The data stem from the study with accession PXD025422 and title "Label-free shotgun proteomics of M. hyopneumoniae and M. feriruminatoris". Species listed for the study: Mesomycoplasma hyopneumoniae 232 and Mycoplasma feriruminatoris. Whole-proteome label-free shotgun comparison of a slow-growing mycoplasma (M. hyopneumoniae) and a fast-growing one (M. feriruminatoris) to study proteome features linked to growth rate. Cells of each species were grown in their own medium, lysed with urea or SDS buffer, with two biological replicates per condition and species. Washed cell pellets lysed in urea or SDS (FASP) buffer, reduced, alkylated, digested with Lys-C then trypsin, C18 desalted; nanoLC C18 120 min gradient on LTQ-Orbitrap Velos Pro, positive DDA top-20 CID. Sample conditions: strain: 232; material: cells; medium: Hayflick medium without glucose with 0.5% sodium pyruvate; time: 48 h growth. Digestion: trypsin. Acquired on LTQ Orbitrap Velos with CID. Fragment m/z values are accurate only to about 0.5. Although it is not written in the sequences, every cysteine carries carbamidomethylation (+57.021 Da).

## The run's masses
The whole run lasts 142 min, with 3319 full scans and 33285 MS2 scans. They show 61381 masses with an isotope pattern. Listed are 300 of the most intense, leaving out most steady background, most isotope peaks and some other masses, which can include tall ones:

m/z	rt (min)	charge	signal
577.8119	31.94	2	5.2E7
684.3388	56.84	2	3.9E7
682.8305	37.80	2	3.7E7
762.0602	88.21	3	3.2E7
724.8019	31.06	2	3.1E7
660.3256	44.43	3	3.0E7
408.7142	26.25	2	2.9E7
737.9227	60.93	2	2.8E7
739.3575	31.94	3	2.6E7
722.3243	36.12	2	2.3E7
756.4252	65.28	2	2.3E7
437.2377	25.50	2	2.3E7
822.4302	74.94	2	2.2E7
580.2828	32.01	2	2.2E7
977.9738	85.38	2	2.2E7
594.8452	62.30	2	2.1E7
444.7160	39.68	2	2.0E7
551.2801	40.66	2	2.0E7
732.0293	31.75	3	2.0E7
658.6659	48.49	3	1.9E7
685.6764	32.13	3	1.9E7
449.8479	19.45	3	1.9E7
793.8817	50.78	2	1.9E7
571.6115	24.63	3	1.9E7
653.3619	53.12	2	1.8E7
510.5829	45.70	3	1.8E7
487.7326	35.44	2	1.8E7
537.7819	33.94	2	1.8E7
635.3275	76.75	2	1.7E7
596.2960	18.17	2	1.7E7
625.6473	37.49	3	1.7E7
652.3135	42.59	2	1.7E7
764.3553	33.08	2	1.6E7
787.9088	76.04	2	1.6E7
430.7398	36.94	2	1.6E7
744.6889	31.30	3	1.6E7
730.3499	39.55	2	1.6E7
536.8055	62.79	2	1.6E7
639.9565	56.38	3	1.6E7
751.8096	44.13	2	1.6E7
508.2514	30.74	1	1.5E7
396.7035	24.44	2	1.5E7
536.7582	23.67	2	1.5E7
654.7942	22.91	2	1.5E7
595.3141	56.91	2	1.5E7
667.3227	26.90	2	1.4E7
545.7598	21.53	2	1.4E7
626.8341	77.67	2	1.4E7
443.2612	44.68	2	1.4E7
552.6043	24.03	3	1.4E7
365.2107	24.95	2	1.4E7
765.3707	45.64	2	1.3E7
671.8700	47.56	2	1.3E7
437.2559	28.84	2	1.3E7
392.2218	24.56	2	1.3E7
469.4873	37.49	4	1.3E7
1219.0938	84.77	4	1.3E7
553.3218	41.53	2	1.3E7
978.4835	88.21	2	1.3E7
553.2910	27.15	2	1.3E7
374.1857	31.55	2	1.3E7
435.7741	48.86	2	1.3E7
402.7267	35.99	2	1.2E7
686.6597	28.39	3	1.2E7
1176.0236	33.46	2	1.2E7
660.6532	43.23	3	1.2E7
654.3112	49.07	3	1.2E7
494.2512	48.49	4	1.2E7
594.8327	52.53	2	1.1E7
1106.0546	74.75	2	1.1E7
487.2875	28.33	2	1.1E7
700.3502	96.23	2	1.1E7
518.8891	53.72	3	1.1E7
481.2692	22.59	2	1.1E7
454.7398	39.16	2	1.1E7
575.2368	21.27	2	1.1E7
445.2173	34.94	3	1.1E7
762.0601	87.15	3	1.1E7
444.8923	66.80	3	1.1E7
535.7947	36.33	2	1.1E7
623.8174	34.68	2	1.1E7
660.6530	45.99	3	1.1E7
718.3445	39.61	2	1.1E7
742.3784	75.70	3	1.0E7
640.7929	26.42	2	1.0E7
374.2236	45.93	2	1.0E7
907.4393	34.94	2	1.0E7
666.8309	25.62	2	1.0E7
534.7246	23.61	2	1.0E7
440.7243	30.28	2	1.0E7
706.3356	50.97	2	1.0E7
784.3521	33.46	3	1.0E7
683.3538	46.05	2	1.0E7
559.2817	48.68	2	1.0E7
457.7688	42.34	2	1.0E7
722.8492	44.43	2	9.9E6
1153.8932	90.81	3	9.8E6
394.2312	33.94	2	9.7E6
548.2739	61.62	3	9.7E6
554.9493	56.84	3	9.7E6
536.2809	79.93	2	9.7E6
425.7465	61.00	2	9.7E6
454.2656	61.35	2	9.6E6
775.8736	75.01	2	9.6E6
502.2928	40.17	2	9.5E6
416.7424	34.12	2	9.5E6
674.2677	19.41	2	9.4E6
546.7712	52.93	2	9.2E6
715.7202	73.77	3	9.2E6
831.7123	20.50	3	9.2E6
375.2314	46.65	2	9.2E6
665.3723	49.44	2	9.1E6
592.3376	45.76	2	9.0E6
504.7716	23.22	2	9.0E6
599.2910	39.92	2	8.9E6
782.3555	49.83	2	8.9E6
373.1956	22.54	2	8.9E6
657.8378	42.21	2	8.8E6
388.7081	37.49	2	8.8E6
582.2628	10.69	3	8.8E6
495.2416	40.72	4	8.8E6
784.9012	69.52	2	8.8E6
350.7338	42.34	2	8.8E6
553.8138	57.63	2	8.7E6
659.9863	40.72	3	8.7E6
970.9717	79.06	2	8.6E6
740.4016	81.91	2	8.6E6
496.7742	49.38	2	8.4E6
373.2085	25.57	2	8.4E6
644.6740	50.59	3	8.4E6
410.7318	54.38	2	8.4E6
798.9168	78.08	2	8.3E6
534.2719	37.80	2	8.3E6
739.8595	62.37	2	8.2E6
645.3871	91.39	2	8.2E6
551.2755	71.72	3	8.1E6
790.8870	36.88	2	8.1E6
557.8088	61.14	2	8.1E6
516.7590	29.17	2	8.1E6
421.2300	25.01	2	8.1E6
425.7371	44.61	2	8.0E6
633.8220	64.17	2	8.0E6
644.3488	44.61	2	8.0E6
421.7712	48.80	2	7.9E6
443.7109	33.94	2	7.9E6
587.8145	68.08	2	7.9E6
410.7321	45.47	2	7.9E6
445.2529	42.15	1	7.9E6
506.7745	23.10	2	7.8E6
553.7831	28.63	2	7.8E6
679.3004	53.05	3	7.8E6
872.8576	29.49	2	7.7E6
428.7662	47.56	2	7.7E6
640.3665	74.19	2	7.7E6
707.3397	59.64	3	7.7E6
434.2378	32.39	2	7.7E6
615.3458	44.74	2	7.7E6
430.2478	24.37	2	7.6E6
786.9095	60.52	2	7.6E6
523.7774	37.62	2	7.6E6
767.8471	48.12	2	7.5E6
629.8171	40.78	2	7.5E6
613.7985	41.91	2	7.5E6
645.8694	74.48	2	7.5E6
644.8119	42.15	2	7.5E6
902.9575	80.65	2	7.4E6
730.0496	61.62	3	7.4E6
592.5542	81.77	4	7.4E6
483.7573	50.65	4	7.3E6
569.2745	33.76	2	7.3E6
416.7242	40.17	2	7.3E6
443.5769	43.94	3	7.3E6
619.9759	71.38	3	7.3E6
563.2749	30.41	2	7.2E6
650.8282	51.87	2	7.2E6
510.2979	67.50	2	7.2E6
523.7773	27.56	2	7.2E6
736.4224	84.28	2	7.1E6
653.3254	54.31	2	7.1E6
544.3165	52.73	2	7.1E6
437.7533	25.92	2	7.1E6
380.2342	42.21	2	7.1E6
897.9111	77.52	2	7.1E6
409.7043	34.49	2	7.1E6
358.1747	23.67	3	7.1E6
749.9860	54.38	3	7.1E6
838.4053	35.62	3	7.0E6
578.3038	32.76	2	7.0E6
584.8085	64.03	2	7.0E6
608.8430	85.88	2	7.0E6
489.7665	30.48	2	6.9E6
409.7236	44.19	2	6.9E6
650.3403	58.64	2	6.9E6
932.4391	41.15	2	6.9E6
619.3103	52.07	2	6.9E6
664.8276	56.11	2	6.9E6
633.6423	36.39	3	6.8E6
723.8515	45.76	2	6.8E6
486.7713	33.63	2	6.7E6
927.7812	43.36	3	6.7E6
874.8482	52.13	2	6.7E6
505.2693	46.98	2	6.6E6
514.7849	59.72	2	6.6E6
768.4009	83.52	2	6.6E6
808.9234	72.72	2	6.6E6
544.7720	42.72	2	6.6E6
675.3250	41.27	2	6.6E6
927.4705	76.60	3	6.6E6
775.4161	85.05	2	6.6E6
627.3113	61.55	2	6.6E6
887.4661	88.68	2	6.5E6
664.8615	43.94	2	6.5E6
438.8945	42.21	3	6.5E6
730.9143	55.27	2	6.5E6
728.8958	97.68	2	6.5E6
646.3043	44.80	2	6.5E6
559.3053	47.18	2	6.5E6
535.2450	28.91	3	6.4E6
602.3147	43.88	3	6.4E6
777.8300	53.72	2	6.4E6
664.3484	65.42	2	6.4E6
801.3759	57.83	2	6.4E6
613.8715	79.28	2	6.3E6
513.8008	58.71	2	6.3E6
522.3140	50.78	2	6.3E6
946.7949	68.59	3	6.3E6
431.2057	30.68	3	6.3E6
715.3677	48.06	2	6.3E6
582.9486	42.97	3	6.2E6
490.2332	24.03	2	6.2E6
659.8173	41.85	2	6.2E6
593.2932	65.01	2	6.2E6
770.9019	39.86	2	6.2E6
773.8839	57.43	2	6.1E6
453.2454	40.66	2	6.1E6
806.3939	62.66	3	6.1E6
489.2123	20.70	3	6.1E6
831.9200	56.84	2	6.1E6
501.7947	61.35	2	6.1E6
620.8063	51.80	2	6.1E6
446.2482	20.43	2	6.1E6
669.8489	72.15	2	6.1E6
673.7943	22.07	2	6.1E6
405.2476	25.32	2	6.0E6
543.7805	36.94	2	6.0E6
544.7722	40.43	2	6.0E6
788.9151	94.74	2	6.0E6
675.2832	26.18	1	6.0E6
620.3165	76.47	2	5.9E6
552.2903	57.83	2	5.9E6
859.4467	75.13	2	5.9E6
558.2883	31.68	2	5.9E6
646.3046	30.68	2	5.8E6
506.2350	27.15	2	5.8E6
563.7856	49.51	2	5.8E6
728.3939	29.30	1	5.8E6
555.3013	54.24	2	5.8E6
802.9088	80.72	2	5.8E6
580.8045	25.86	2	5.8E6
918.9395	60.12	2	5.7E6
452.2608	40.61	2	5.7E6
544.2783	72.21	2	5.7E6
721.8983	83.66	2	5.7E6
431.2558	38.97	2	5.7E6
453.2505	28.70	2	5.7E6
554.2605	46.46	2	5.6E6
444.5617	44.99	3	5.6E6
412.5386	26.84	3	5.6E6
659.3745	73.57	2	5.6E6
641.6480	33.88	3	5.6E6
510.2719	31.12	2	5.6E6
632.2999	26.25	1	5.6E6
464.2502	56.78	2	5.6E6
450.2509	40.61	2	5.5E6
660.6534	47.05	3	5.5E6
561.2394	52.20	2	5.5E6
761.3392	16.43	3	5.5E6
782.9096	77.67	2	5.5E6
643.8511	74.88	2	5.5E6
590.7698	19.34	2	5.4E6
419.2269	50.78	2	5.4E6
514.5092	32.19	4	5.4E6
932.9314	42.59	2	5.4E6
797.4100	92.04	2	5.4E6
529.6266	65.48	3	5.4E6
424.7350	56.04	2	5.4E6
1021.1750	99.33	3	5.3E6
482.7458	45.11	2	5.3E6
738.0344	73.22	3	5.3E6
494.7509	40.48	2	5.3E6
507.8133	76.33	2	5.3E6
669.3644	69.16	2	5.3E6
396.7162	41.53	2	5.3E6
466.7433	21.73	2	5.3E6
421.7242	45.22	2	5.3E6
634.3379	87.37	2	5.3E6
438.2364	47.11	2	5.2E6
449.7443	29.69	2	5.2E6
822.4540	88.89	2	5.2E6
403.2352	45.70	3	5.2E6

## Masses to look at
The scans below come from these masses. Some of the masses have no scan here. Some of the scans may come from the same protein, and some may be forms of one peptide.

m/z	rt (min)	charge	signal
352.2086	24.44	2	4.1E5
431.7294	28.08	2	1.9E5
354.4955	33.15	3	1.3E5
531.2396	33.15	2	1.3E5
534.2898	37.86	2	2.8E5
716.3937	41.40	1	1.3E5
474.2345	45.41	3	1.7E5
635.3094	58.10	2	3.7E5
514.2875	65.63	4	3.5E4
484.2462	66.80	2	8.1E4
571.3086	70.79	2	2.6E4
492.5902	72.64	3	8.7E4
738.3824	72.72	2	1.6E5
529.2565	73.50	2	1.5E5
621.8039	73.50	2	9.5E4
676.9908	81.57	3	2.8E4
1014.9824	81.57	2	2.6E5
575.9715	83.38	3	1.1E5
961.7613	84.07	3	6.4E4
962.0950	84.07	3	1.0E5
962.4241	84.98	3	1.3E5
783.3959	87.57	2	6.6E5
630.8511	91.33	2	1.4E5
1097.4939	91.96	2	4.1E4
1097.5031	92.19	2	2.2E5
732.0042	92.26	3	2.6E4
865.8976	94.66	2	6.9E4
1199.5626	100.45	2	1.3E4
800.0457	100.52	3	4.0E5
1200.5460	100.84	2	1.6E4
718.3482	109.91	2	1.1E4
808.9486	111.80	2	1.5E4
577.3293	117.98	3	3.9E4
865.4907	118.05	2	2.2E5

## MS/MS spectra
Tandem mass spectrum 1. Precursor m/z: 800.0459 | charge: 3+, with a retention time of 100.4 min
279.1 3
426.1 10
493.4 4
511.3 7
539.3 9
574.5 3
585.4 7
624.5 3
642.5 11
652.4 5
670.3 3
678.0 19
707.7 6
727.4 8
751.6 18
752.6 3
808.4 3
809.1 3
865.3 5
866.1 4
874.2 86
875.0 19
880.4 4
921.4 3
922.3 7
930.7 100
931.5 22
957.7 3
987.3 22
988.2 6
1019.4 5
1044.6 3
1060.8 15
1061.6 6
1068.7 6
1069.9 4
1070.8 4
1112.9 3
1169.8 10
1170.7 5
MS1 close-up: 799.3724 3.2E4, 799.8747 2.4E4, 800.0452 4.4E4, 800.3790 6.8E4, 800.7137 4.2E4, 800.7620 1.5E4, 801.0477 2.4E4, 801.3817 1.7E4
Assignments: 279.1 = b2; 426.1 = b3; 511.3 = a4; 539.3 = b4; 585.4 = y11 2+; 642.5 = y12 2+; 670.3 = y6; 678.0 = y13 2+; 727.4 = y7; 751.6 = y14 2+; 874.2 = y16 2+; 880.4 = b7-NH3; 921.4 = y17-H2O 2+; 930.7 = y17 2+; 987.3 = y18 2+; 1044.6 = b8; 1060.8 = y19 2+; 1169.8 = y11; 1170.7 = y11 M+1
Possible peptides:
* YDFIIMNFANPDMVGHTGDLK: very strong, 99%
Source protein: 2,3-bisphosphoglycerate-independent phosphoglycerate mutase (gpmI, Q5ZZU2, Mesomycoplasma hyopneumoniae)

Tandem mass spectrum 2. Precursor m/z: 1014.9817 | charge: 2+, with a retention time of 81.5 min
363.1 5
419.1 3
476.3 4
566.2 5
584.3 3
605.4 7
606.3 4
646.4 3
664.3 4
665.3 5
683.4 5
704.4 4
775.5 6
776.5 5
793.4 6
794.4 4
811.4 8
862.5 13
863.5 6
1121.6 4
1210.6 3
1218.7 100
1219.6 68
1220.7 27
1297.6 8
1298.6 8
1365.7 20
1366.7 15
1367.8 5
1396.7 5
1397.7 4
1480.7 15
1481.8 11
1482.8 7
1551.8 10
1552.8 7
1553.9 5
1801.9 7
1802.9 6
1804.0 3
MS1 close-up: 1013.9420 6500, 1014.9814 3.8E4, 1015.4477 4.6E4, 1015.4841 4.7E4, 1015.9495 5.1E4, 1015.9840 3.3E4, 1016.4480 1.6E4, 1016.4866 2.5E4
Assignments: 363.1 = y3; 476.3 = y4; 605.4 = y5; 646.4 = b6-H2O; 664.3 = b6; 683.4 = y12 2+; 704.4 = y6; 775.5 = y7; 793.4 = b7-H2O; 811.4 = b7; 862.5 = y8; 863.5 = y8 M+1; 1121.6 = y10; 1218.7 = y11; 1219.6 = y11 M+1; 1297.6 = a12; 1365.7 = y12; 1366.7 = y12 M+1; 1396.7 = a13; 1480.7 = y13; 1481.8 = y13 M+1; 1551.8 = y14; 1552.8 = y14 M+1; 1801.9 = y16; 1802.9 = y16 M+1
Possible peptides:
* VQSYADFPQMSAVEITDK: very strong, 98%
Source protein: 2,3-bisphosphoglycerate-independent phosphoglycerate mutase (gpmI, Q5ZZU2, Mesomycoplasma hyopneumoniae)

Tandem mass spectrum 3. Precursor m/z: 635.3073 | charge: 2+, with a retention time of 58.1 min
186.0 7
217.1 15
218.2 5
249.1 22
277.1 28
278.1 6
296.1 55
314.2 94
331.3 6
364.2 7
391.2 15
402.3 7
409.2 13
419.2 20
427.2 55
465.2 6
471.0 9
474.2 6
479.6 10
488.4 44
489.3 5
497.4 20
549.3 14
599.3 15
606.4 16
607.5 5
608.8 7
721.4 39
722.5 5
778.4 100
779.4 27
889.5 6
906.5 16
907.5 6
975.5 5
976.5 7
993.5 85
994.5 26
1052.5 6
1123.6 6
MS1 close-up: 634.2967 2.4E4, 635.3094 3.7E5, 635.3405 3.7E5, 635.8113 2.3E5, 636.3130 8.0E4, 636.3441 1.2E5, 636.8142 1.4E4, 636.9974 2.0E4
Assignments: 218.2 = y2; 249.1 = a2; 277.1 = b2; 331.3 = y3; 364.2 = b3; 402.3 = y4; 474.2 = b4-H2O; 488.4 = y10-H2O 2+; 497.4 = y10 2+; 549.3 = y5 or b5; 606.4 = y6; 607.5 = y6 M+1; 721.4 = y7; 722.5 = y7 M+1; 778.4 = y8; 779.4 = y8 M+1; 889.5 = y9-NH3; 906.5 = y9; 907.5 = y9 M+1; 975.5 = y10-H2O; 976.5 = y10-NH3; 993.5 = y10; 994.5 = y10 M+1; 1052.5 = b10; 1123.6 = b11
Possible peptides:
* FESQGN(+0.98)GFALAK: very strong, 98%
Source protein: 2,3-bisphosphoglycerate-independent phosphoglycerate mutase (gpmI, Q5ZZU2, Mesomycoplasma hyopneumoniae)

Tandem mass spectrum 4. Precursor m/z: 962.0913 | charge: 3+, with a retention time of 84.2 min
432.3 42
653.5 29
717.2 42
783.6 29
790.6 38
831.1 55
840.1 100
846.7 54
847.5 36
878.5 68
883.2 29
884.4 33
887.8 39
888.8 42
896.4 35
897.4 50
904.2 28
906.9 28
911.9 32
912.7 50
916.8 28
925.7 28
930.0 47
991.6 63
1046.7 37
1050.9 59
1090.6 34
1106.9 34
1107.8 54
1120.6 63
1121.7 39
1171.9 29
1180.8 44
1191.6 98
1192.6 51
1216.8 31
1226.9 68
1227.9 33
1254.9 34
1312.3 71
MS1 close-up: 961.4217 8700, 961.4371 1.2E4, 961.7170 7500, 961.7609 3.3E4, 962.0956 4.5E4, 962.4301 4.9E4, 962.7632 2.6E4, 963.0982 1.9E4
Assignments: 432.3 = y4; 653.5 = y12 2+ or b5-H2O; 790.6 = b14 2+; 897.4 = b16 2+; 1050.9 = y20 2+; 1107.8 = y21 2+; 1254.9 = y23 2+; 1312.3 = y24 2+
Possible peptides:
* NFDFFITADHGNAELTEDEN(+0.98)GNPSTK: very weak, 25%
* NFDFFITADHGN(+0.98)AELTEDENGNPSTK: very weak, 15%
* N(+0.98)FDFFITADHGNAELTEDENGNPSTK: very weak, 5%
The peaks do not settle the modification site.
Source protein: 2,3-bisphosphoglycerate-independent phosphoglycerate mutase (gpmI, Q5ZZU2, Mesomycoplasma hyopneumoniae), if the peptide is right

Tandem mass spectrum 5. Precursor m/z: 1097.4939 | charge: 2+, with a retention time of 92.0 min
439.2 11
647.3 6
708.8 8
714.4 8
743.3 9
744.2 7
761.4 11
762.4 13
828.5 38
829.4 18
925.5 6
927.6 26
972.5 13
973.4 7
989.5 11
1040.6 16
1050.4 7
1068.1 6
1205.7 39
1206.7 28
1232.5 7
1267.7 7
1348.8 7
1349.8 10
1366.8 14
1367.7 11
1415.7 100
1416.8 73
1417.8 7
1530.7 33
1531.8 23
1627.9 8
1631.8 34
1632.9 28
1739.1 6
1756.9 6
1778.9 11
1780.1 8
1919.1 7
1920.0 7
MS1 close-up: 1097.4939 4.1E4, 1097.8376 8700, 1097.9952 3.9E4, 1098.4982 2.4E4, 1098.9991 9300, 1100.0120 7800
Assignments: 439.2 = y3; 647.3 = b6-NH3; 708.8 = y11 2+; 714.4 = y5; 761.4 = b7-H2O; 762.4 = b7-NH3; 828.5 = y6; 829.4 = y6 M+1; 927.6 = y7; 972.5 = b9-NH3; 973.4 = b9-NH3 M+1; 989.5 = b9; 1205.7 = y9; 1206.7 = y9 M+1; 1267.7 = b11; 1348.8 = b12-H2O; 1349.8 = b12-NH3; 1366.8 = b12; 1367.7 = b12 M+1; 1415.7 = y11; 1416.8 = y11 M+1; 1530.7 = y12; 1531.8 = y12 M+1; 1627.9 = b14; 1631.8 = y13; 1632.9 = y13 M+1; 1778.9 = y14; 1780.1 = y14 M+1; 1919.1 = b16; 1920.0 = b16 M+1
Possible peptides:
* AENTFTDPIDYVNFQYEK: strong, 90%
Source protein: 2,3-bisphosphoglycerate-independent phosphoglycerate mutase (gpmI, Q5ZZU2, Mesomycoplasma hyopneumoniae)

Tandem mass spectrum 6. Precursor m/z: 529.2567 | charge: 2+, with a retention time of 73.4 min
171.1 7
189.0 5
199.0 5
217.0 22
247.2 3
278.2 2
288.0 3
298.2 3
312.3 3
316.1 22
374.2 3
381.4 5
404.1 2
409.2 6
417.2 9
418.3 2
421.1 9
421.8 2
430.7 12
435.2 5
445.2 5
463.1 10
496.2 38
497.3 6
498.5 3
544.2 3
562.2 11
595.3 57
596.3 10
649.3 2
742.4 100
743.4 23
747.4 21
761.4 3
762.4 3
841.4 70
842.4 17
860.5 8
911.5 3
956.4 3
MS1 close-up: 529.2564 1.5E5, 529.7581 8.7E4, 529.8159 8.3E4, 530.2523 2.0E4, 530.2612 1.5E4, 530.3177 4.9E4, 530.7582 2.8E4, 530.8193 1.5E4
Assignments: 189.0 = a2; 199.0 = b2-H2O; 217.0 = b2; 278.2 = y2; 288.0 = a3; 316.1 = b3; 409.2 = y3; 421.1 = y7 2+; 435.2 = a4; 445.2 = b4-H2O; 463.1 = b4; 496.2 = y4; 497.3 = y4 M+1; 544.2 = b5-H2O; 562.2 = b5; 595.3 = y5; 596.3 = y5 M+1; 649.3 = b6; 742.4 = y6; 743.4 = y6 M+1; 841.4 = y7; 842.4 = y7 M+1; 911.5 = b8; 956.4 = y8
Possible peptides:
* TDVFVSMMK: very strong, 99%
Source protein: 2,3-bisphosphoglycerate-independent phosphoglycerate mutase (gpmI, Q5ZZU2, Mesomycoplasma hyopneumoniae)

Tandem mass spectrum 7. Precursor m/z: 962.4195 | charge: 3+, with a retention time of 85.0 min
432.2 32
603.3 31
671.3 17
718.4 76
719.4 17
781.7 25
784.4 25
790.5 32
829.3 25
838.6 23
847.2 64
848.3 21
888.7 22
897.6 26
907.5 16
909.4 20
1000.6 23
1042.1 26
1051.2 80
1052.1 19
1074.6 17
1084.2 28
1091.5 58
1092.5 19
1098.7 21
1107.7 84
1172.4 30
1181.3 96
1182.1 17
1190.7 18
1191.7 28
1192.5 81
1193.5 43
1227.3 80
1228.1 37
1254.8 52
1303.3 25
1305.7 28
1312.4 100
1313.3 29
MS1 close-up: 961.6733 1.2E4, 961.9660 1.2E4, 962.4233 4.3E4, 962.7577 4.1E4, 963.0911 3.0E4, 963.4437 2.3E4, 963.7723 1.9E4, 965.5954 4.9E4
Assignments: 432.2 = y4; 603.3 = y6; 671.3 = b5; 718.4 = y7; 719.4 = y7 M+1; 784.4 = b6; 838.6 = b15-H2O 2+; 847.2 = b15 2+ or y8; 1051.2 = y20 2+; 1091.5 = y10; 1092.5 = y10 M+1; 1107.7 = y21 2+; 1181.3 = y22 2+; 1192.5 = y11; 1193.5 = y11 M+1; 1227.3 = b22 2+; 1254.8 = y23 2+; 1305.7 = y12; 1312.4 = y24 2+
Possible peptides:
* NFDFFITADHGN(+0.98)AELTEDEN(+0.98)GNPSTK: weak, 45%
* NFDFFITADHGNAELTEDEN(+0.98)GNPSTK with an M+1 precursor: very weak, 30%
* N(+0.98)FDFFITADHGNAELTEDEN(+0.98)GNPSTK: very weak, 5%
* NFDFFITADHGNAELTEDEN(+0.98)GN(+0.98)PSTK: very weak, 5%
Source protein: 2,3-bisphosphoglycerate-independent phosphoglycerate mutase (gpmI, Q5ZZU2, Mesomycoplasma hyopneumoniae)

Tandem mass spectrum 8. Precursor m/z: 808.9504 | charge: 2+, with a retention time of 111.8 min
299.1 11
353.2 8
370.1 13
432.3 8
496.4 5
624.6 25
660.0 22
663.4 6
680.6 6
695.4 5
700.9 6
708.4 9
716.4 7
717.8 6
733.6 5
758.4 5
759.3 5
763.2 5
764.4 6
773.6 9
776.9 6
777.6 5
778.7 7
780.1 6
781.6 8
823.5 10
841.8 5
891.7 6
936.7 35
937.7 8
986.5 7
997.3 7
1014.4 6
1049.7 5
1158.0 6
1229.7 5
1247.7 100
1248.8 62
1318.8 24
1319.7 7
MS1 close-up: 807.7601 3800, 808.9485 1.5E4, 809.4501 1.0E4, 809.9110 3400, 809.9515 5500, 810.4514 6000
Assignments: 299.1 = b3; 353.2 = b4-NH3; 370.1 = b4; 432.3 = y4; 624.6 = y11 2+; 660.0 = y12 2+; 663.4 = b7-H2O; 708.4 = y6; 716.4 = y13 2+; 764.4 = y14-H2O 2+; 773.6 = y14 2+; 777.6 = b8-NH3; 823.5 = y7; 891.7 = b9-H2O; 936.7 = y8; 937.7 = y8 M+1; 1049.7 = y9; 1229.7 = y11-H2O; 1247.7 = y11; 1248.8 = y11 M+1; 1318.8 = y12; 1319.7 = y12 M+1
Possible peptides:
* ANIAPTILDYLGLDK: very strong, 99%
Source protein: 2,3-bisphosphoglycerate-independent phosphoglycerate mutase (gpmI, Q5ZZU2, Mesomycoplasma hyopneumoniae)

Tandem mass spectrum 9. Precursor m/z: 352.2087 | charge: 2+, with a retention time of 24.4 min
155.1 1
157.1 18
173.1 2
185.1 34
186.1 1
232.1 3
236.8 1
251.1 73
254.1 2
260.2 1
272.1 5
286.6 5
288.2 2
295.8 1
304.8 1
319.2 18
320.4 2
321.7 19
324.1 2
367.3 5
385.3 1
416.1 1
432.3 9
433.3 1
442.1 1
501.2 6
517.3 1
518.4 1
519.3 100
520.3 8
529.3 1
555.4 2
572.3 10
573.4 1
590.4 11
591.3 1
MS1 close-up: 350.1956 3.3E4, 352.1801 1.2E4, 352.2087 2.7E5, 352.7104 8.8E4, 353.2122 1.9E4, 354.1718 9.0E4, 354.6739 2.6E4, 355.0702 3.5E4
Assignments: 157.1 = y1-H2O or a2; 185.1 = b2; 232.1 = y2; 251.1 = y5-H2O 2+; 272.1 = b3; 319.2 = y3; 367.3 = b4-H2O; 432.3 = y4; 433.3 = y4 M+1; 501.2 = y5-H2O; 519.3 = y5; 520.3 = y5 M+1; 572.3 = y6-H2O; 573.4 = y6-H2O M+1; 590.4 = y6; 591.3 = y6 M+1
Possible peptides:
* IASISGR: very strong, 99%
Source protein: 2,3-bisphosphoglycerate-independent phosphoglycerate mutase (gpmI, Q5ZZU2, Mesomycoplasma hyopneumoniae)

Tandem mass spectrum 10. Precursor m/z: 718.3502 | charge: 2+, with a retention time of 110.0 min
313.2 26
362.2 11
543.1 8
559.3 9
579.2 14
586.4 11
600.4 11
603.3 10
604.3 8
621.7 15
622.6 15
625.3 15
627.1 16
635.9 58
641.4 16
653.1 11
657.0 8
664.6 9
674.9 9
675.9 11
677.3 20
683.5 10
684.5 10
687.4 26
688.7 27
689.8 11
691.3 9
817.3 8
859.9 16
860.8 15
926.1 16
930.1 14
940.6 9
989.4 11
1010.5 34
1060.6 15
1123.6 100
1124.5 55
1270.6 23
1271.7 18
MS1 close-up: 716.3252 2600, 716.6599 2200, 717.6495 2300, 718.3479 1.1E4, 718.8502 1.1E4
Assignments: 313.2 = y2; 635.9 = b11 2+; 677.3 = b6; 989.4 = y8; 1010.5 = b9; 1060.6 = y9; 1123.6 = b10; 1124.5 = b10 M+1; 1270.6 = b11; 1271.7 = b11 M+1
Possible peptides:
* DFLADDHPVIFF: very strong, 99%
Source protein: 2,3-bisphosphoglycerate-independent phosphoglycerate mutase (gpmI, Q5ZZU2, Mesomycoplasma hyopneumoniae)

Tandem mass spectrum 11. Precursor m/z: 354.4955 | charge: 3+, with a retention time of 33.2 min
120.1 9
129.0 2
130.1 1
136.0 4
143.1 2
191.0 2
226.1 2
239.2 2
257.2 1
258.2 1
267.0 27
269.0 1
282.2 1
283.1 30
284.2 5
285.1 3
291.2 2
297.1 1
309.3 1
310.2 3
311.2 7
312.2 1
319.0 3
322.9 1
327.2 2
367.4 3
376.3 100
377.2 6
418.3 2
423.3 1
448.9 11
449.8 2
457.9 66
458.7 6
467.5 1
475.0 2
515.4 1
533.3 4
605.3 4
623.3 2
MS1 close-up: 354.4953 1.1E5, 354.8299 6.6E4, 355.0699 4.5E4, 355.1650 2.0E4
Assignments: 120.1 = imm(F); 136.0 = imm(Y); 267.0 = y4 2+; 283.1 = a2; 311.2 = b2; 367.4 = y6-H2O 2+; 376.3 = y6 2+; 448.9 = y7-H2O 2+; 457.9 = y7 2+; 533.3 = y4
Possible peptides:
* FYSMDRDK: strong, 95%
Source protein: 2,3-bisphosphoglycerate-independent phosphoglycerate mutase (gpmI, Q5ZZU2, Mesomycoplasma hyopneumoniae)

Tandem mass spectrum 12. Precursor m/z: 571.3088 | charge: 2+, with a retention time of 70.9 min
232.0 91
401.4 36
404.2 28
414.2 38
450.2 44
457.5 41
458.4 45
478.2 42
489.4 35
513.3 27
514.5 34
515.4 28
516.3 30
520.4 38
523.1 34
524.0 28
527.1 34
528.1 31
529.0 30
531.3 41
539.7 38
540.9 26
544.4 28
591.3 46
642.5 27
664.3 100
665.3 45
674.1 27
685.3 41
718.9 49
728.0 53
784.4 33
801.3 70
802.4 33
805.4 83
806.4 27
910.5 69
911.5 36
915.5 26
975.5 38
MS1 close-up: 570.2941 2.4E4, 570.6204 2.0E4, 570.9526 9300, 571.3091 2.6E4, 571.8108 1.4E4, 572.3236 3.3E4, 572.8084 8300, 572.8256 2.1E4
Assignments: 232.0 = y2; 401.4 = y7 2+; 404.2 = y4; 478.2 = b4; 591.3 = b5; 664.3 = y6; 665.3 = y6 M+1; 801.3 = y7; 802.4 = y7 M+1; 910.5 = b8; 911.5 = b8 M+1
Possible peptides:
* LNLHLFGDGR: very strong, 98%
Source protein: 2,3-bisphosphoglycerate-independent phosphoglycerate mutase (gpmI, Q5ZZU2, Mesomycoplasma hyopneumoniae)

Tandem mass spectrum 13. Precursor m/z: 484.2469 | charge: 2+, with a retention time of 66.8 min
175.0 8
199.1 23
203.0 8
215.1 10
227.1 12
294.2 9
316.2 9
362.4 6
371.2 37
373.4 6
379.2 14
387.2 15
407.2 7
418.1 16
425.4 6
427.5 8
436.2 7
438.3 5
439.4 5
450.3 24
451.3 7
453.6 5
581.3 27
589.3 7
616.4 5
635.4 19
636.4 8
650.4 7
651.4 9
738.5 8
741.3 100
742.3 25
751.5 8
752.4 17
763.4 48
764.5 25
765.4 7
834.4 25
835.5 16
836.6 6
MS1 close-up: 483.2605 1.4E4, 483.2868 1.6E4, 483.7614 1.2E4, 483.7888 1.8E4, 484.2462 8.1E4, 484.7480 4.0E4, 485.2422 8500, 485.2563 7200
Assignments: 175.0 = y1; 199.1 = a2; 227.1 = b2; 371.2 = y6 2+; 379.2 = y3; 387.2 = b3; 450.3 = y4; 451.3 = y4 M+1; 581.3 = y5; 589.3 = b5; 741.3 = y6; 742.3 = y6 M+1
Possible peptides:
* LICMAGFR: very strong, 99%
Source protein: 2,3-bisphosphoglycerate-independent phosphoglycerate mutase (gpmI, Q5ZZU2, Mesomycoplasma hyopneumoniae)

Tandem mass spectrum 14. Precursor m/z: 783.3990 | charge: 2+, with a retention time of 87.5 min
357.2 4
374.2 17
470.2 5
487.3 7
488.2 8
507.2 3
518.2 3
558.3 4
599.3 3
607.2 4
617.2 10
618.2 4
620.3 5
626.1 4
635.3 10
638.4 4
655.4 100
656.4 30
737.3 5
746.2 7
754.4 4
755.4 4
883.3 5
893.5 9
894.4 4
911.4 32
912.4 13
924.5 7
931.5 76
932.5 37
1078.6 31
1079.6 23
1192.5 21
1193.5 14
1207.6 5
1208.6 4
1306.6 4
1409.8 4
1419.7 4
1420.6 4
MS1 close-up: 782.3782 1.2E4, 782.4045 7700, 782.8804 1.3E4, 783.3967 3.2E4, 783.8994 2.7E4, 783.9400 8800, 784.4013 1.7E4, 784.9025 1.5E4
Assignments: 357.2 = y3-NH3; 374.2 = y3; 470.2 = b5-H2O; 487.3 = y4; 488.2 = b5; 558.3 = y5; 607.2 = a6; 617.2 = b6-H2O; 635.3 = b6; 638.4 = y6-NH3; 655.4 = y6; 656.4 = y6 M+1; 754.4 = a7; 883.3 = a8; 893.5 = b8-H2O; 894.4 = b8-H2O M+1; 911.4 = b8; 912.4 = b8 M+1; 931.5 = y8; 932.5 = y8 M+1; 1078.6 = y9; 1079.6 = y9 M+1; 1192.5 = b11; 1193.5 = b11 M+1; 1207.6 = y10; 1208.6 = y10 M+1; 1306.6 = b12; 1409.8 = y12; 1419.7 = b13; 1420.6 = b13 M+1
Possible peptides:
* GVSDEFFEPAINLK: very strong, 99%
Source protein: 2,3-bisphosphoglycerate-independent phosphoglycerate mutase (gpmI, Q5ZZU2, Mesomycoplasma hyopneumoniae)

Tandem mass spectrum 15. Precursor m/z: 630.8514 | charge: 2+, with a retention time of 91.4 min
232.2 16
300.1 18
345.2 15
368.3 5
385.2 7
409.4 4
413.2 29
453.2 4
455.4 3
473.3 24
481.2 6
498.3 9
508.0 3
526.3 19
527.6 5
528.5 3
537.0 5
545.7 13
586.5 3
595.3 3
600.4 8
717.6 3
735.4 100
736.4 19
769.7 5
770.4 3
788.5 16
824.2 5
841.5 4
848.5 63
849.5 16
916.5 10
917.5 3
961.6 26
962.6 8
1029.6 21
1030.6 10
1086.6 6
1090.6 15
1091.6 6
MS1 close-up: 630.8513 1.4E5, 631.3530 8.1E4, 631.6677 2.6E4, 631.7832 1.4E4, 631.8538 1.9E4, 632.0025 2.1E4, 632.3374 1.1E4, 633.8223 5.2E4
Assignments: 232.2 = y2; 300.1 = b3; 345.2 = y3; 368.3 = y6 2+; 385.2 = a4; 413.2 = b4; 455.4 = y4-H2O; 473.3 = y4; 481.2 = y8 2+; 526.3 = b5; 537.0 = y9-H2O 2+; 545.7 = y9 2+; 586.5 = y10-H2O 2+; 595.3 = y10 2+; 735.4 = y6; 736.4 = y6 M+1; 770.4 = b7-H2O; 788.5 = b7; 848.5 = y7; 849.5 = y7 M+1; 916.5 = b8; 917.5 = b8 M+1; 961.6 = y8; 962.6 = y8 M+1; 1029.6 = b9; 1030.6 = b9 M+1; 1086.6 = b10; 1090.6 = y9; 1091.6 = y9 M+1
Possible peptides:
* AVEILDFQIGR: very strong, 99%
Source protein: 2,3-bisphosphoglycerate-independent phosphoglycerate mutase (gpmI, Q5ZZU2, Mesomycoplasma hyopneumoniae)

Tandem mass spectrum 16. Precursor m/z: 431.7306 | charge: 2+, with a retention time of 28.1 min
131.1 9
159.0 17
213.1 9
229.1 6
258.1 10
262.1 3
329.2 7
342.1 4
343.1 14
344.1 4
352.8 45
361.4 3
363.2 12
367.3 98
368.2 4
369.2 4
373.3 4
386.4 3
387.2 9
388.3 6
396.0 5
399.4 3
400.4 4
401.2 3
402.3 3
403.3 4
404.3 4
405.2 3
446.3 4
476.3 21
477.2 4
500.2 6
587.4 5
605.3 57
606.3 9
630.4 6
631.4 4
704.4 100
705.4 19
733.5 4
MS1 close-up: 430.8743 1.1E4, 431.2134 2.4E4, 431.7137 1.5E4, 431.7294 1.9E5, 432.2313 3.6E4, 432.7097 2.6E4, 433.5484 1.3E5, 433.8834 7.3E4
Relative to scan 2, the neutral mass is about 1166.50 Da lighter. The peaks in common include that scan's y3, y4, y5 and y6.
Assignments: 131.1 = a2; 159.0 = b2; 258.1 = b3; 262.1 = y2; 352.8 = y6 2+; 363.2 = y3; 387.2 = b4; 476.3 = y4; 477.2 = y4 M+1; 500.2 = b5; 587.4 = y5-H2O; 605.3 = y5; 606.3 = y5 M+1; 704.4 = y6; 705.4 = y6 M+1
Possible peptides:
* SAVEITDK: very strong, 99%
Source protein: 2,3-bisphosphoglycerate-independent phosphoglycerate mutase (gpmI, Q5ZZU2, Mesomycoplasma hyopneumoniae)

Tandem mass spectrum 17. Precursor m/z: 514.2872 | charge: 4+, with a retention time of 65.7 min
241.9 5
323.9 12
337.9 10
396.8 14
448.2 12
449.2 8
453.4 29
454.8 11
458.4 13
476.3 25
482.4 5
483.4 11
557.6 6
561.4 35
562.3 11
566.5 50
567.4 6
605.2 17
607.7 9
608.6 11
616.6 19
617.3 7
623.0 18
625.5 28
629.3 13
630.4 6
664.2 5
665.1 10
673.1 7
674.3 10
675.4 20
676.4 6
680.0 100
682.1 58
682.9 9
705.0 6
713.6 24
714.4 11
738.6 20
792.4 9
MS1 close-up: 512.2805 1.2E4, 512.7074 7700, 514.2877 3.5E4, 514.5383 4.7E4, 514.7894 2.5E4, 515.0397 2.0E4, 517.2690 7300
Assignments: 396.8 = y6 2+; 448.2 = b4-H2O; 453.4 = y7 2+; 458.4 = b8-H2O 2+; 482.4 = y4-H2O; 483.4 = y4-NH3; 561.4 = y9 2+; 566.5 = b10-H2O 2+; 605.2 = y15 3+; 623.0 = b11-H2O 2+; 625.5 = y10 2+; 629.3 = y5; 630.4 = y5 M+1; 675.4 = b6-NH3; 676.4 = b6-NH3 M+1; 682.1 = y11 2+; 713.6 = b12 2+; 738.6 = y12 2+; 792.4 = y6
Possible peptides:
* QLSHLILQTDLYEQKPK: very strong, 99%
Source protein: 2,3-bisphosphoglycerate-independent phosphoglycerate mutase (gpmI, Q5ZZU2, Mesomycoplasma hyopneumoniae)

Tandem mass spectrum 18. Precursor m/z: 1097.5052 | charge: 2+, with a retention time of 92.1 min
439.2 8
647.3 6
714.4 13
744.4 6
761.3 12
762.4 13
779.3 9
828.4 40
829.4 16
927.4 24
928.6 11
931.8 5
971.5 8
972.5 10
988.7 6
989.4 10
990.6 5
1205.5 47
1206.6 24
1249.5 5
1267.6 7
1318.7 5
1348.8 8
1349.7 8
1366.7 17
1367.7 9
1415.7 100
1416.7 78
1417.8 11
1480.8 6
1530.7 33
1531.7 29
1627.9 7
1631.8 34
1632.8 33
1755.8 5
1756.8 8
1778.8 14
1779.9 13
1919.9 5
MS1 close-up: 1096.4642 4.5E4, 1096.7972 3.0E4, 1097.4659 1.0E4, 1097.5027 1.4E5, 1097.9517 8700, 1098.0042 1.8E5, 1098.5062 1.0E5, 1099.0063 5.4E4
The same precursor as scan 5 and at about the same time. Shared peaks include that scan's y5, y6, y7, y9, y11, y12, y13 and y14.
Assignments: 439.2 = y3; 647.3 = b6-NH3; 714.4 = y5; 761.3 = b7-H2O; 762.4 = b7-NH3; 779.3 = b7; 828.4 = y6; 829.4 = y6 M+1; 927.4 = y7; 928.6 = y7 M+1; 971.5 = b9-H2O; 972.5 = b9-NH3; 989.4 = b9; 990.6 = b9 M+1; 1205.5 = y9; 1206.6 = y9 M+1; 1249.5 = b11-H2O; 1267.6 = b11; 1318.7 = y10; 1348.8 = b12-H2O; 1366.7 = b12; 1367.7 = b12 M+1; 1415.7 = y11; 1416.7 = y11 M+1; 1480.8 = b13; 1530.7 = y12; 1531.7 = y12 M+1; 1631.8 = y13; 1632.8 = y13 M+1; 1755.8 = b15; 1778.8 = y14; 1779.9 = y14 M+1
Possible peptides:
* AENTFTDPIDYVNFQYEK: very strong, 99%
Source protein: 2,3-bisphosphoglycerate-independent phosphoglycerate mutase (gpmI, Q5ZZU2, Mesomycoplasma hyopneumoniae)

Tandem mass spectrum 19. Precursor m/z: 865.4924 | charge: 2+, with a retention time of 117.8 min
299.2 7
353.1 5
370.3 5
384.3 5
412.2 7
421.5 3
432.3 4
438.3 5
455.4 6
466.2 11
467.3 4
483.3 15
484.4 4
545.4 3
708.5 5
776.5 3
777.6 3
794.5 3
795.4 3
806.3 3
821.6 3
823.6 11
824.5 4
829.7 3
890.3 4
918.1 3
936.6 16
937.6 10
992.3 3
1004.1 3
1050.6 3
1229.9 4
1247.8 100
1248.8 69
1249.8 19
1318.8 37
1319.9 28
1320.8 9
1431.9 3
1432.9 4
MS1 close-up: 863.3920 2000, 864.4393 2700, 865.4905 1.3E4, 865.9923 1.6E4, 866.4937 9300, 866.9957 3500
Compared with scan 8, this peptide measures about 113.08 Da heavier. The peaks in common include that scan's y4, y6, y7, y8, y11 and y12. Moved by the same mass: scan 8's b3 to 412.2 (b4 here), b4 to 483.3 (b5 here).
Assignments: 299.2 = b3; 384.3 = a4; 412.2 = b4; 432.3 = y4; 455.4 = a5; 466.2 = b5-NH3; 467.3 = b5-NH3 M+1; 483.3 = b5; 484.4 = b5 M+1; 545.4 = y5; 708.5 = y6; 776.5 = b8-H2O; 777.6 = b8-NH3; 794.5 = b8; 823.6 = y7; 824.5 = y7 M+1; 936.6 = y8; 937.6 = y8 M+1; 1229.9 = y11-H2O; 1247.8 = y11; 1248.8 = y11 M+1; 1318.8 = y12; 1319.9 = y12 M+1; 1431.9 = y13; 1432.9 = y13 M+1
Possible peptides:
* LANIAPTILDYLGLDK: very strong, 99%
Source protein: 2,3-bisphosphoglycerate-independent phosphoglycerate mutase (gpmI, Q5ZZU2, Mesomycoplasma hyopneumoniae)

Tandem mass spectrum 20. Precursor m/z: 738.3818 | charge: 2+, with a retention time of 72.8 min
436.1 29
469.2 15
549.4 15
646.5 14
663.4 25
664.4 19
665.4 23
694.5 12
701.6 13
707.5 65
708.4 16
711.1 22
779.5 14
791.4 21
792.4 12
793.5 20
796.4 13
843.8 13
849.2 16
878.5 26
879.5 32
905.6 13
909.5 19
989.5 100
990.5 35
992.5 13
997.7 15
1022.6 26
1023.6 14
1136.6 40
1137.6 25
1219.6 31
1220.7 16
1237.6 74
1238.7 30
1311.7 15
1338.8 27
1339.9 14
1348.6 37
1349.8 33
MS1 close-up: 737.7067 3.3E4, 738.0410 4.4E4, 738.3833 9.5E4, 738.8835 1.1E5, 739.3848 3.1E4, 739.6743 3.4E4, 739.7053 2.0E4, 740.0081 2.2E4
Assignments: 436.1 = y4; 469.2 = b4-H2O; 549.4 = y5; 665.4 = b6-H2O or b12 2+; 793.5 = y7; 796.4 = b7-H2O; 909.5 = b8-H2O; 989.5 = y9; 990.5 = y9 M+1; 1022.6 = b9-H2O; 1023.6 = b9-H2O M+1; 1136.6 = y10; 1137.6 = y10 M+1; 1237.6 = y11; 1238.7 = y11 M+1; 1311.7 = b12-H2O; 1338.8 = y12; 1339.9 = y12 M+1
Possible peptides:
* HTTFPVMLISSDK: very strong, 99%
Source protein: 2,3-bisphosphoglycerate-independent phosphoglycerate mutase (gpmI, Q5ZZU2, Mesomycoplasma hyopneumoniae)

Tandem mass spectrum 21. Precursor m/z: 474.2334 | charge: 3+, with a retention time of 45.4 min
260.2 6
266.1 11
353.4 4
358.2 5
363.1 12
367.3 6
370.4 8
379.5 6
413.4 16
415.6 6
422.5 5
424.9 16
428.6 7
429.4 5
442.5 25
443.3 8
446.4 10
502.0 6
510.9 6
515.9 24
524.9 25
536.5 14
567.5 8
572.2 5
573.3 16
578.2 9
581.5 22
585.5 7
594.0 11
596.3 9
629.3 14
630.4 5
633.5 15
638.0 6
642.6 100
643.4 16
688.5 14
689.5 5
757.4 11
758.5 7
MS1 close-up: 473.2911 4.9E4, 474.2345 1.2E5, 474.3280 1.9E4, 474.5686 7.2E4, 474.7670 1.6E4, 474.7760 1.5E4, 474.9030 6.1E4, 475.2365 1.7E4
Assignments: 260.2 = y2; 367.3 = b6 2+; 413.4 = y7 2+; 424.9 = b7 2+; 515.9 = b9-H2O 2+; 524.9 = b9 2+; 536.5 = y9 2+; 573.3 = y5; 578.2 = b5-H2O; 581.5 = b10 2+; 594.0 = y10 2+; 596.3 = b5; 633.5 = y11-H2O 2+; 638.0 = b11 2+; 642.6 = y11 2+; 688.5 = y6; 689.5 = y6 M+1
Possible peptides:
* HPDMDHDSLIIK: very strong, 99%
Source protein: 2,3-bisphosphoglycerate-independent phosphoglycerate mutase (gpmI, Q5ZZU2, Mesomycoplasma hyopneumoniae)

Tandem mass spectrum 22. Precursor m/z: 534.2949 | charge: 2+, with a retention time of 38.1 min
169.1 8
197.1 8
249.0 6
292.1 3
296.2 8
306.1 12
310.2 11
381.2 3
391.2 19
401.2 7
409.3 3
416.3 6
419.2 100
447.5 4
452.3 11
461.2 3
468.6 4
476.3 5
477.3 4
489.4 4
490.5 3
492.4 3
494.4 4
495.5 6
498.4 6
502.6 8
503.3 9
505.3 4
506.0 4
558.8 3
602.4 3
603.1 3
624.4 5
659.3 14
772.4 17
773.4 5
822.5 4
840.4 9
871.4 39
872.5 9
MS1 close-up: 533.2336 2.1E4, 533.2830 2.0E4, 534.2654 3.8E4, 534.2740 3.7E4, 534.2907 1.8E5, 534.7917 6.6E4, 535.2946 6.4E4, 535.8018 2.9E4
Assignments: no assignments
Possible peptides: unidentified

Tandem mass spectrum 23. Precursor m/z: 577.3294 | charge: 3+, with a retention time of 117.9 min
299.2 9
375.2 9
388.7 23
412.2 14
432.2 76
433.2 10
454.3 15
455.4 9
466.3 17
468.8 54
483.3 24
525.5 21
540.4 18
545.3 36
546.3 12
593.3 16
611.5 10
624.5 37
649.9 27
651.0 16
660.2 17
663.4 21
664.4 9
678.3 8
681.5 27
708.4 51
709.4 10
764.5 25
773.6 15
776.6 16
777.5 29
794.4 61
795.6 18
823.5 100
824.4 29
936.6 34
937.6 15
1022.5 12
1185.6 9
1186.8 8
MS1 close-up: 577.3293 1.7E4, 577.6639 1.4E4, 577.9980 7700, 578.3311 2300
Same neutral mass as scan 19, in a different charge state and at about the same time. Shared peaks include scan 19's b4, b5, b8, y4, y5, y6, y7 and y8.
Assignments: 299.2 = b3; 375.2 = y3; 388.7 = b8-H2O 2+; 412.2 = b4; 432.2 = y4; 433.2 = y4 M+1; 454.3 = b9 2+; 466.3 = b5-NH3; 468.8 = y8 2+; 483.3 = b5; 525.5 = y9 2+; 545.3 = y5; 546.3 = y5 M+1; 593.3 = b11 2+; 624.5 = y11 2+; 649.9 = b12 2+; 660.2 = y12 2+; 663.4 = b7-H2O; 678.3 = b13 2+; 681.5 = b7; 708.4 = y6; 709.4 = y6 M+1; 764.5 = y14-H2O 2+; 773.6 = y14 2+; 794.4 = b8; 795.6 = b8 M+1; 823.5 = y7; 824.4 = y7 M+1; 936.6 = y8; 937.6 = y8 M+1; 1022.5 = b10; 1185.6 = b11; 1186.8 = b11 M+1
Possible peptides:
* LANIAPTILDYLGLDK: very strong, 99%
Source protein: 2,3-bisphosphoglycerate-independent phosphoglycerate mutase (gpmI, Q5ZZU2, Mesomycoplasma hyopneumoniae)

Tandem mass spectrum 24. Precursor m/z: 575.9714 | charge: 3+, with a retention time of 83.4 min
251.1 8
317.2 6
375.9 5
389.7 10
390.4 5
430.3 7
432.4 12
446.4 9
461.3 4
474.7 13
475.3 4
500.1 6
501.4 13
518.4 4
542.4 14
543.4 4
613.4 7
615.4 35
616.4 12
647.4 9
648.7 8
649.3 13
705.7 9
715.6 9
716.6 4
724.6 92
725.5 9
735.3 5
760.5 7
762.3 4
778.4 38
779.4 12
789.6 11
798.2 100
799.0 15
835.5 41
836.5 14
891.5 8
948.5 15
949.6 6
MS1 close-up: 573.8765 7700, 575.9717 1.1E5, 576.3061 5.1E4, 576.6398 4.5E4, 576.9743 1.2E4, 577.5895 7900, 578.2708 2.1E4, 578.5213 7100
Assignments: 251.1 = a2; 317.2 = y3; 389.7 = b6 2+ or y7 2+; 430.3 = y4; 446.4 = b7 2+; 474.7 = b8 2+ or y9 2+; 501.4 = y5; 613.4 = b10 2+; 615.4 = y6; 616.4 = y6 M+1; 648.7 = b11 2+; 649.3 = b5; 705.7 = b12 2+; 715.6 = y13-H2O 2+; 724.6 = y13 2+; 778.4 = b6 or y7; 798.2 = y14 2+; 835.5 = y8; 836.5 = y8 M+1; 891.5 = b7; 948.5 = b8 or y9
Possible peptides:
* MFDRVELGYNALLGK: very strong, 99%
Source protein: 2,3-bisphosphoglycerate-independent phosphoglycerate mutase (gpmI, Q5ZZU2, Mesomycoplasma hyopneumoniae)

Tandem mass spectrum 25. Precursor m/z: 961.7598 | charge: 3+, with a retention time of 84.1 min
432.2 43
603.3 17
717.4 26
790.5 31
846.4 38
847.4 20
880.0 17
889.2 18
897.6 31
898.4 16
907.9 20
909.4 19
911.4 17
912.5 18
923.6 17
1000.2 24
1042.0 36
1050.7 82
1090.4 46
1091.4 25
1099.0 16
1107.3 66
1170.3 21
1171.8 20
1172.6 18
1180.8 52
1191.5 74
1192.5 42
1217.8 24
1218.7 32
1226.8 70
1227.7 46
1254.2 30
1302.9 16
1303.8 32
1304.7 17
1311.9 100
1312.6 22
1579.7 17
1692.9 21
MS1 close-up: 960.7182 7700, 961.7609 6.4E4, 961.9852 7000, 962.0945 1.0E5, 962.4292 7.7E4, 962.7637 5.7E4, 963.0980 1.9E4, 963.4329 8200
Assignments: 432.2 = y4; 603.3 = y6; 717.4 = y7; 790.5 = b14 2+; 846.4 = y8; 847.4 = y8 M+1; 897.6 = b16 2+; 1000.2 = y19 2+; 1050.7 = y20 2+; 1090.4 = y10; 1091.4 = y10 M+1; 1107.3 = y21 2+; 1180.8 = y22 2+; 1191.5 = y11; 1192.5 = y11 M+1; 1217.8 = b22-H2O 2+; 1226.8 = b22 2+; 1254.2 = y23 2+; 1311.9 = y24 2+; 1579.7 = b14; 1692.9 = b15
Possible peptides:
* NFDFFITADHGNAELTEDENGNPSTK: very strong, 99%
Source protein: 2,3-bisphosphoglycerate-independent phosphoglycerate mutase (gpmI, Q5ZZU2, Mesomycoplasma hyopneumoniae)

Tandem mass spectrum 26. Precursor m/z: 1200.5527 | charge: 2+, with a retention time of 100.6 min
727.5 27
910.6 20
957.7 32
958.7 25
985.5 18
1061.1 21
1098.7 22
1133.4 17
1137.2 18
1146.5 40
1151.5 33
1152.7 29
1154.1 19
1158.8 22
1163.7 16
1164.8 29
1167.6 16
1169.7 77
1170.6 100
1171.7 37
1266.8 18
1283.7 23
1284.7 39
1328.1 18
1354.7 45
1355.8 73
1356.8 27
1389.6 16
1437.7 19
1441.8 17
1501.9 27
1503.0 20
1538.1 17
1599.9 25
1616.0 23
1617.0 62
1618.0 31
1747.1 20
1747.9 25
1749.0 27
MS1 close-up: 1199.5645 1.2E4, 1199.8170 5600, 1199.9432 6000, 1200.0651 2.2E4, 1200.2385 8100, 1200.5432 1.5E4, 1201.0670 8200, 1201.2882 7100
Assignments: 727.5 = y7; 957.7 = y9; 1061.1 = y19 2+; 1098.7 = b9-H2O; 1169.7 = y11; 1266.8 = y12-NH3; 1283.7 = y12; 1354.7 = y13; 1501.9 = y14; 1503.0 = y14 M+1; 1599.9 = y15-NH3; 1617.0 = y15; 1618.0 = y15 M+1; 1747.9 = y16; 1749.0 = y16 M+1
Possible peptides:
* YDFIIMN(+0.98)FANPDMVGHTGDLK with an M+1 precursor: weak, 60%
* YDFIIMNFAN(+0.98)PDMVGHTGDLK with an M+1 precursor: very weak, 30%
Source protein: 2,3-bisphosphoglycerate-independent phosphoglycerate mutase (gpmI, Q5ZZU2, Mesomycoplasma hyopneumoniae)

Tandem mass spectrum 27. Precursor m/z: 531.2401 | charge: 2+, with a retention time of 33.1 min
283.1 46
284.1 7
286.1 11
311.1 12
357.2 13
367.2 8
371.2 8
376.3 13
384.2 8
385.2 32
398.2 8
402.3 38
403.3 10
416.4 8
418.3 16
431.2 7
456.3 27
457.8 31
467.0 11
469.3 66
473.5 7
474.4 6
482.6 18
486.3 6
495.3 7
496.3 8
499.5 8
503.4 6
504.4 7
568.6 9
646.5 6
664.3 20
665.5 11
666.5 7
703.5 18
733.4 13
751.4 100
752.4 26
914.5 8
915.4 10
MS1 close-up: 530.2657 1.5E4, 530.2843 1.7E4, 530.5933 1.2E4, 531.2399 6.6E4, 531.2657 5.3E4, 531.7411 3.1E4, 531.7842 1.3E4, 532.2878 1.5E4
The same neutral mass as scan 11, in a different charge state and at about the same time. Recurring here: scan 11's b2, y6 2+ and y7 2+.
Assignments: 283.1 = a2; 311.1 = b2; 367.2 = y6-H2O 2+; 376.3 = y6 2+; 398.2 = b3; 418.3 = y3; 457.8 = y7 2+; 664.3 = y5; 665.5 = y5 M+1; 733.4 = y6-H2O; 751.4 = y6; 752.4 = y6 M+1; 914.5 = y7; 915.4 = b7
Possible peptides:
* FYSMDRDK: very strong, 99%
Source protein: 2,3-bisphosphoglycerate-independent phosphoglycerate mutase (gpmI, Q5ZZU2, Mesomycoplasma hyopneumoniae)

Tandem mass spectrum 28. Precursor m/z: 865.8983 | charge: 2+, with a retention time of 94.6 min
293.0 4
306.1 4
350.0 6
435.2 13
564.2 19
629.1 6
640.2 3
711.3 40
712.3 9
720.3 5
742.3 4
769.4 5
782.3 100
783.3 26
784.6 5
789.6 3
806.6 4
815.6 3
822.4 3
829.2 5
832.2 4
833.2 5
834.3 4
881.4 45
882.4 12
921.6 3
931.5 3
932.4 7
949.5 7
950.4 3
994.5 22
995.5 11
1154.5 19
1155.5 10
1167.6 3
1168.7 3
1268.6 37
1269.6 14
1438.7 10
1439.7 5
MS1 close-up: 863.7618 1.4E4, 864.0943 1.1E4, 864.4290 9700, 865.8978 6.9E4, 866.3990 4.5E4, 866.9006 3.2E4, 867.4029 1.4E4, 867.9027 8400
Assignments: 293.0 = b2; 306.1 = y2; 350.0 = b3; 435.2 = y3; 564.2 = y4; 711.3 = y5; 712.3 = y5 M+1; 720.3 = b6-NH3; 782.3 = y6; 783.3 = y6 M+1; 784.6 = y13 2+; 822.4 = a7; 832.2 = b7-H2O; 833.2 = b7-NH3; 881.4 = y7; 882.4 = y7 M+1; 931.5 = b8-H2O; 932.4 = b8-NH3; 949.5 = b8; 950.4 = b8 M+1; 994.5 = y8; 995.5 = y8 M+1; 1154.5 = y9; 1155.5 = y9 M+1; 1167.6 = b10; 1268.6 = y10; 1269.6 = y10 M+1; 1438.7 = y12; 1439.7 = y12 M+1
Possible peptides:
* YEGINCLVAFEEMR: very strong, 99%
Source protein: 2,3-bisphosphoglycerate-independent phosphoglycerate mutase (gpmI, Q5ZZU2, Mesomycoplasma hyopneumoniae)

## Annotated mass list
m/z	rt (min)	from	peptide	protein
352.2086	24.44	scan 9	IASISGR	gpmI
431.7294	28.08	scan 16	SAVEITDK	gpmI
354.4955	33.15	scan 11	FYSMDRDK	gpmI
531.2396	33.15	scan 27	FYSMDRDK	gpmI
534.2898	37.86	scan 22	unknown	-
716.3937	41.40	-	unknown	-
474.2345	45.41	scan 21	HPDMDHDSLIIK	gpmI
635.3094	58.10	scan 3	FESQGN(+0.98)GFALAK	gpmI
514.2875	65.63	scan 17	QLSHLILQTDLYEQKPK	gpmI
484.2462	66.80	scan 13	LICMAGFR	gpmI
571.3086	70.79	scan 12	LNLHLFGDGR	gpmI
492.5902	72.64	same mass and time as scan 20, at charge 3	HTTFPVMLISSDK	gpmI
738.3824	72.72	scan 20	HTTFPVMLISSDK	gpmI
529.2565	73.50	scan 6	TDVFVSMMK	gpmI
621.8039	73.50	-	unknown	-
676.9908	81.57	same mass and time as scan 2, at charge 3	VQSYADFPQMSAVEITDK	gpmI
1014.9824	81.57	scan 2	VQSYADFPQMSAVEITDK	gpmI
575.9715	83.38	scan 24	MFDRVELGYNALLGK	gpmI
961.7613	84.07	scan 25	NFDFFITADHGNAELTEDENGNPSTK	gpmI
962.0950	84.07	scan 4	NFDFFITADHGNAELTEDEN(+0.98)GNPSTK (only a guess)	gpmI, if the peptide is right
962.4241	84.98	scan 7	NFDFFITADHGN(+0.98)AELTEDEN(+0.98)GNPSTK (modification uncertain)	gpmI
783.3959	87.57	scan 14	GVSDEFFEPAINLK	gpmI
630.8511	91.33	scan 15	AVEILDFQIGR	gpmI
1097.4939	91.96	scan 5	AENTFTDPIDYVNFQYEK	gpmI
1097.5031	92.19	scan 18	AENTFTDPIDYVNFQYEK	gpmI
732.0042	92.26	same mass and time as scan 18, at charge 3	AENTFTDPIDYVNFQYEK	gpmI
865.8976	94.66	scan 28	YEGINCLVAFEEMR	gpmI
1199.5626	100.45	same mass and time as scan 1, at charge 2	YDFIIMNFANPDMVGHTGDLK	gpmI
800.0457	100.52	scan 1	YDFIIMNFANPDMVGHTGDLK	gpmI
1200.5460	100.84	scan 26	YDFIIMN(+0.98)FANPDMVGHTGDLK with an M+1 precursor (uncertain)	gpmI
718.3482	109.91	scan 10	DFLADDHPVIFF	gpmI
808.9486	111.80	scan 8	ANIAPTILDYLGLDK	gpmI
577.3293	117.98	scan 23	LANIAPTILDYLGLDK	gpmI
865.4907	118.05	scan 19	LANIAPTILDYLGLDK	gpmI

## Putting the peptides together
- Scans 1, 2, 3, 5, 6, 7, 8, 9, 10, 11, 12, 13, 14, 15, 16, 17, 18, 19, 20, 21, 23, 24, 25, 26, 27 and 28: 21 peptides of 2,3-bisphosphoglycerate-independent phosphoglycerate mutase (gpmI, Q5ZZU2, Mesomycoplasma hyopneumoniae). These scans cover residues 24-35, 150-159, 185-246, 251-262, 271-287, 292-314, 322-329, 367-384, 392-412, 417-427, 436-474 and 483-510 of its 512 residues. Scan 4 may belong here too.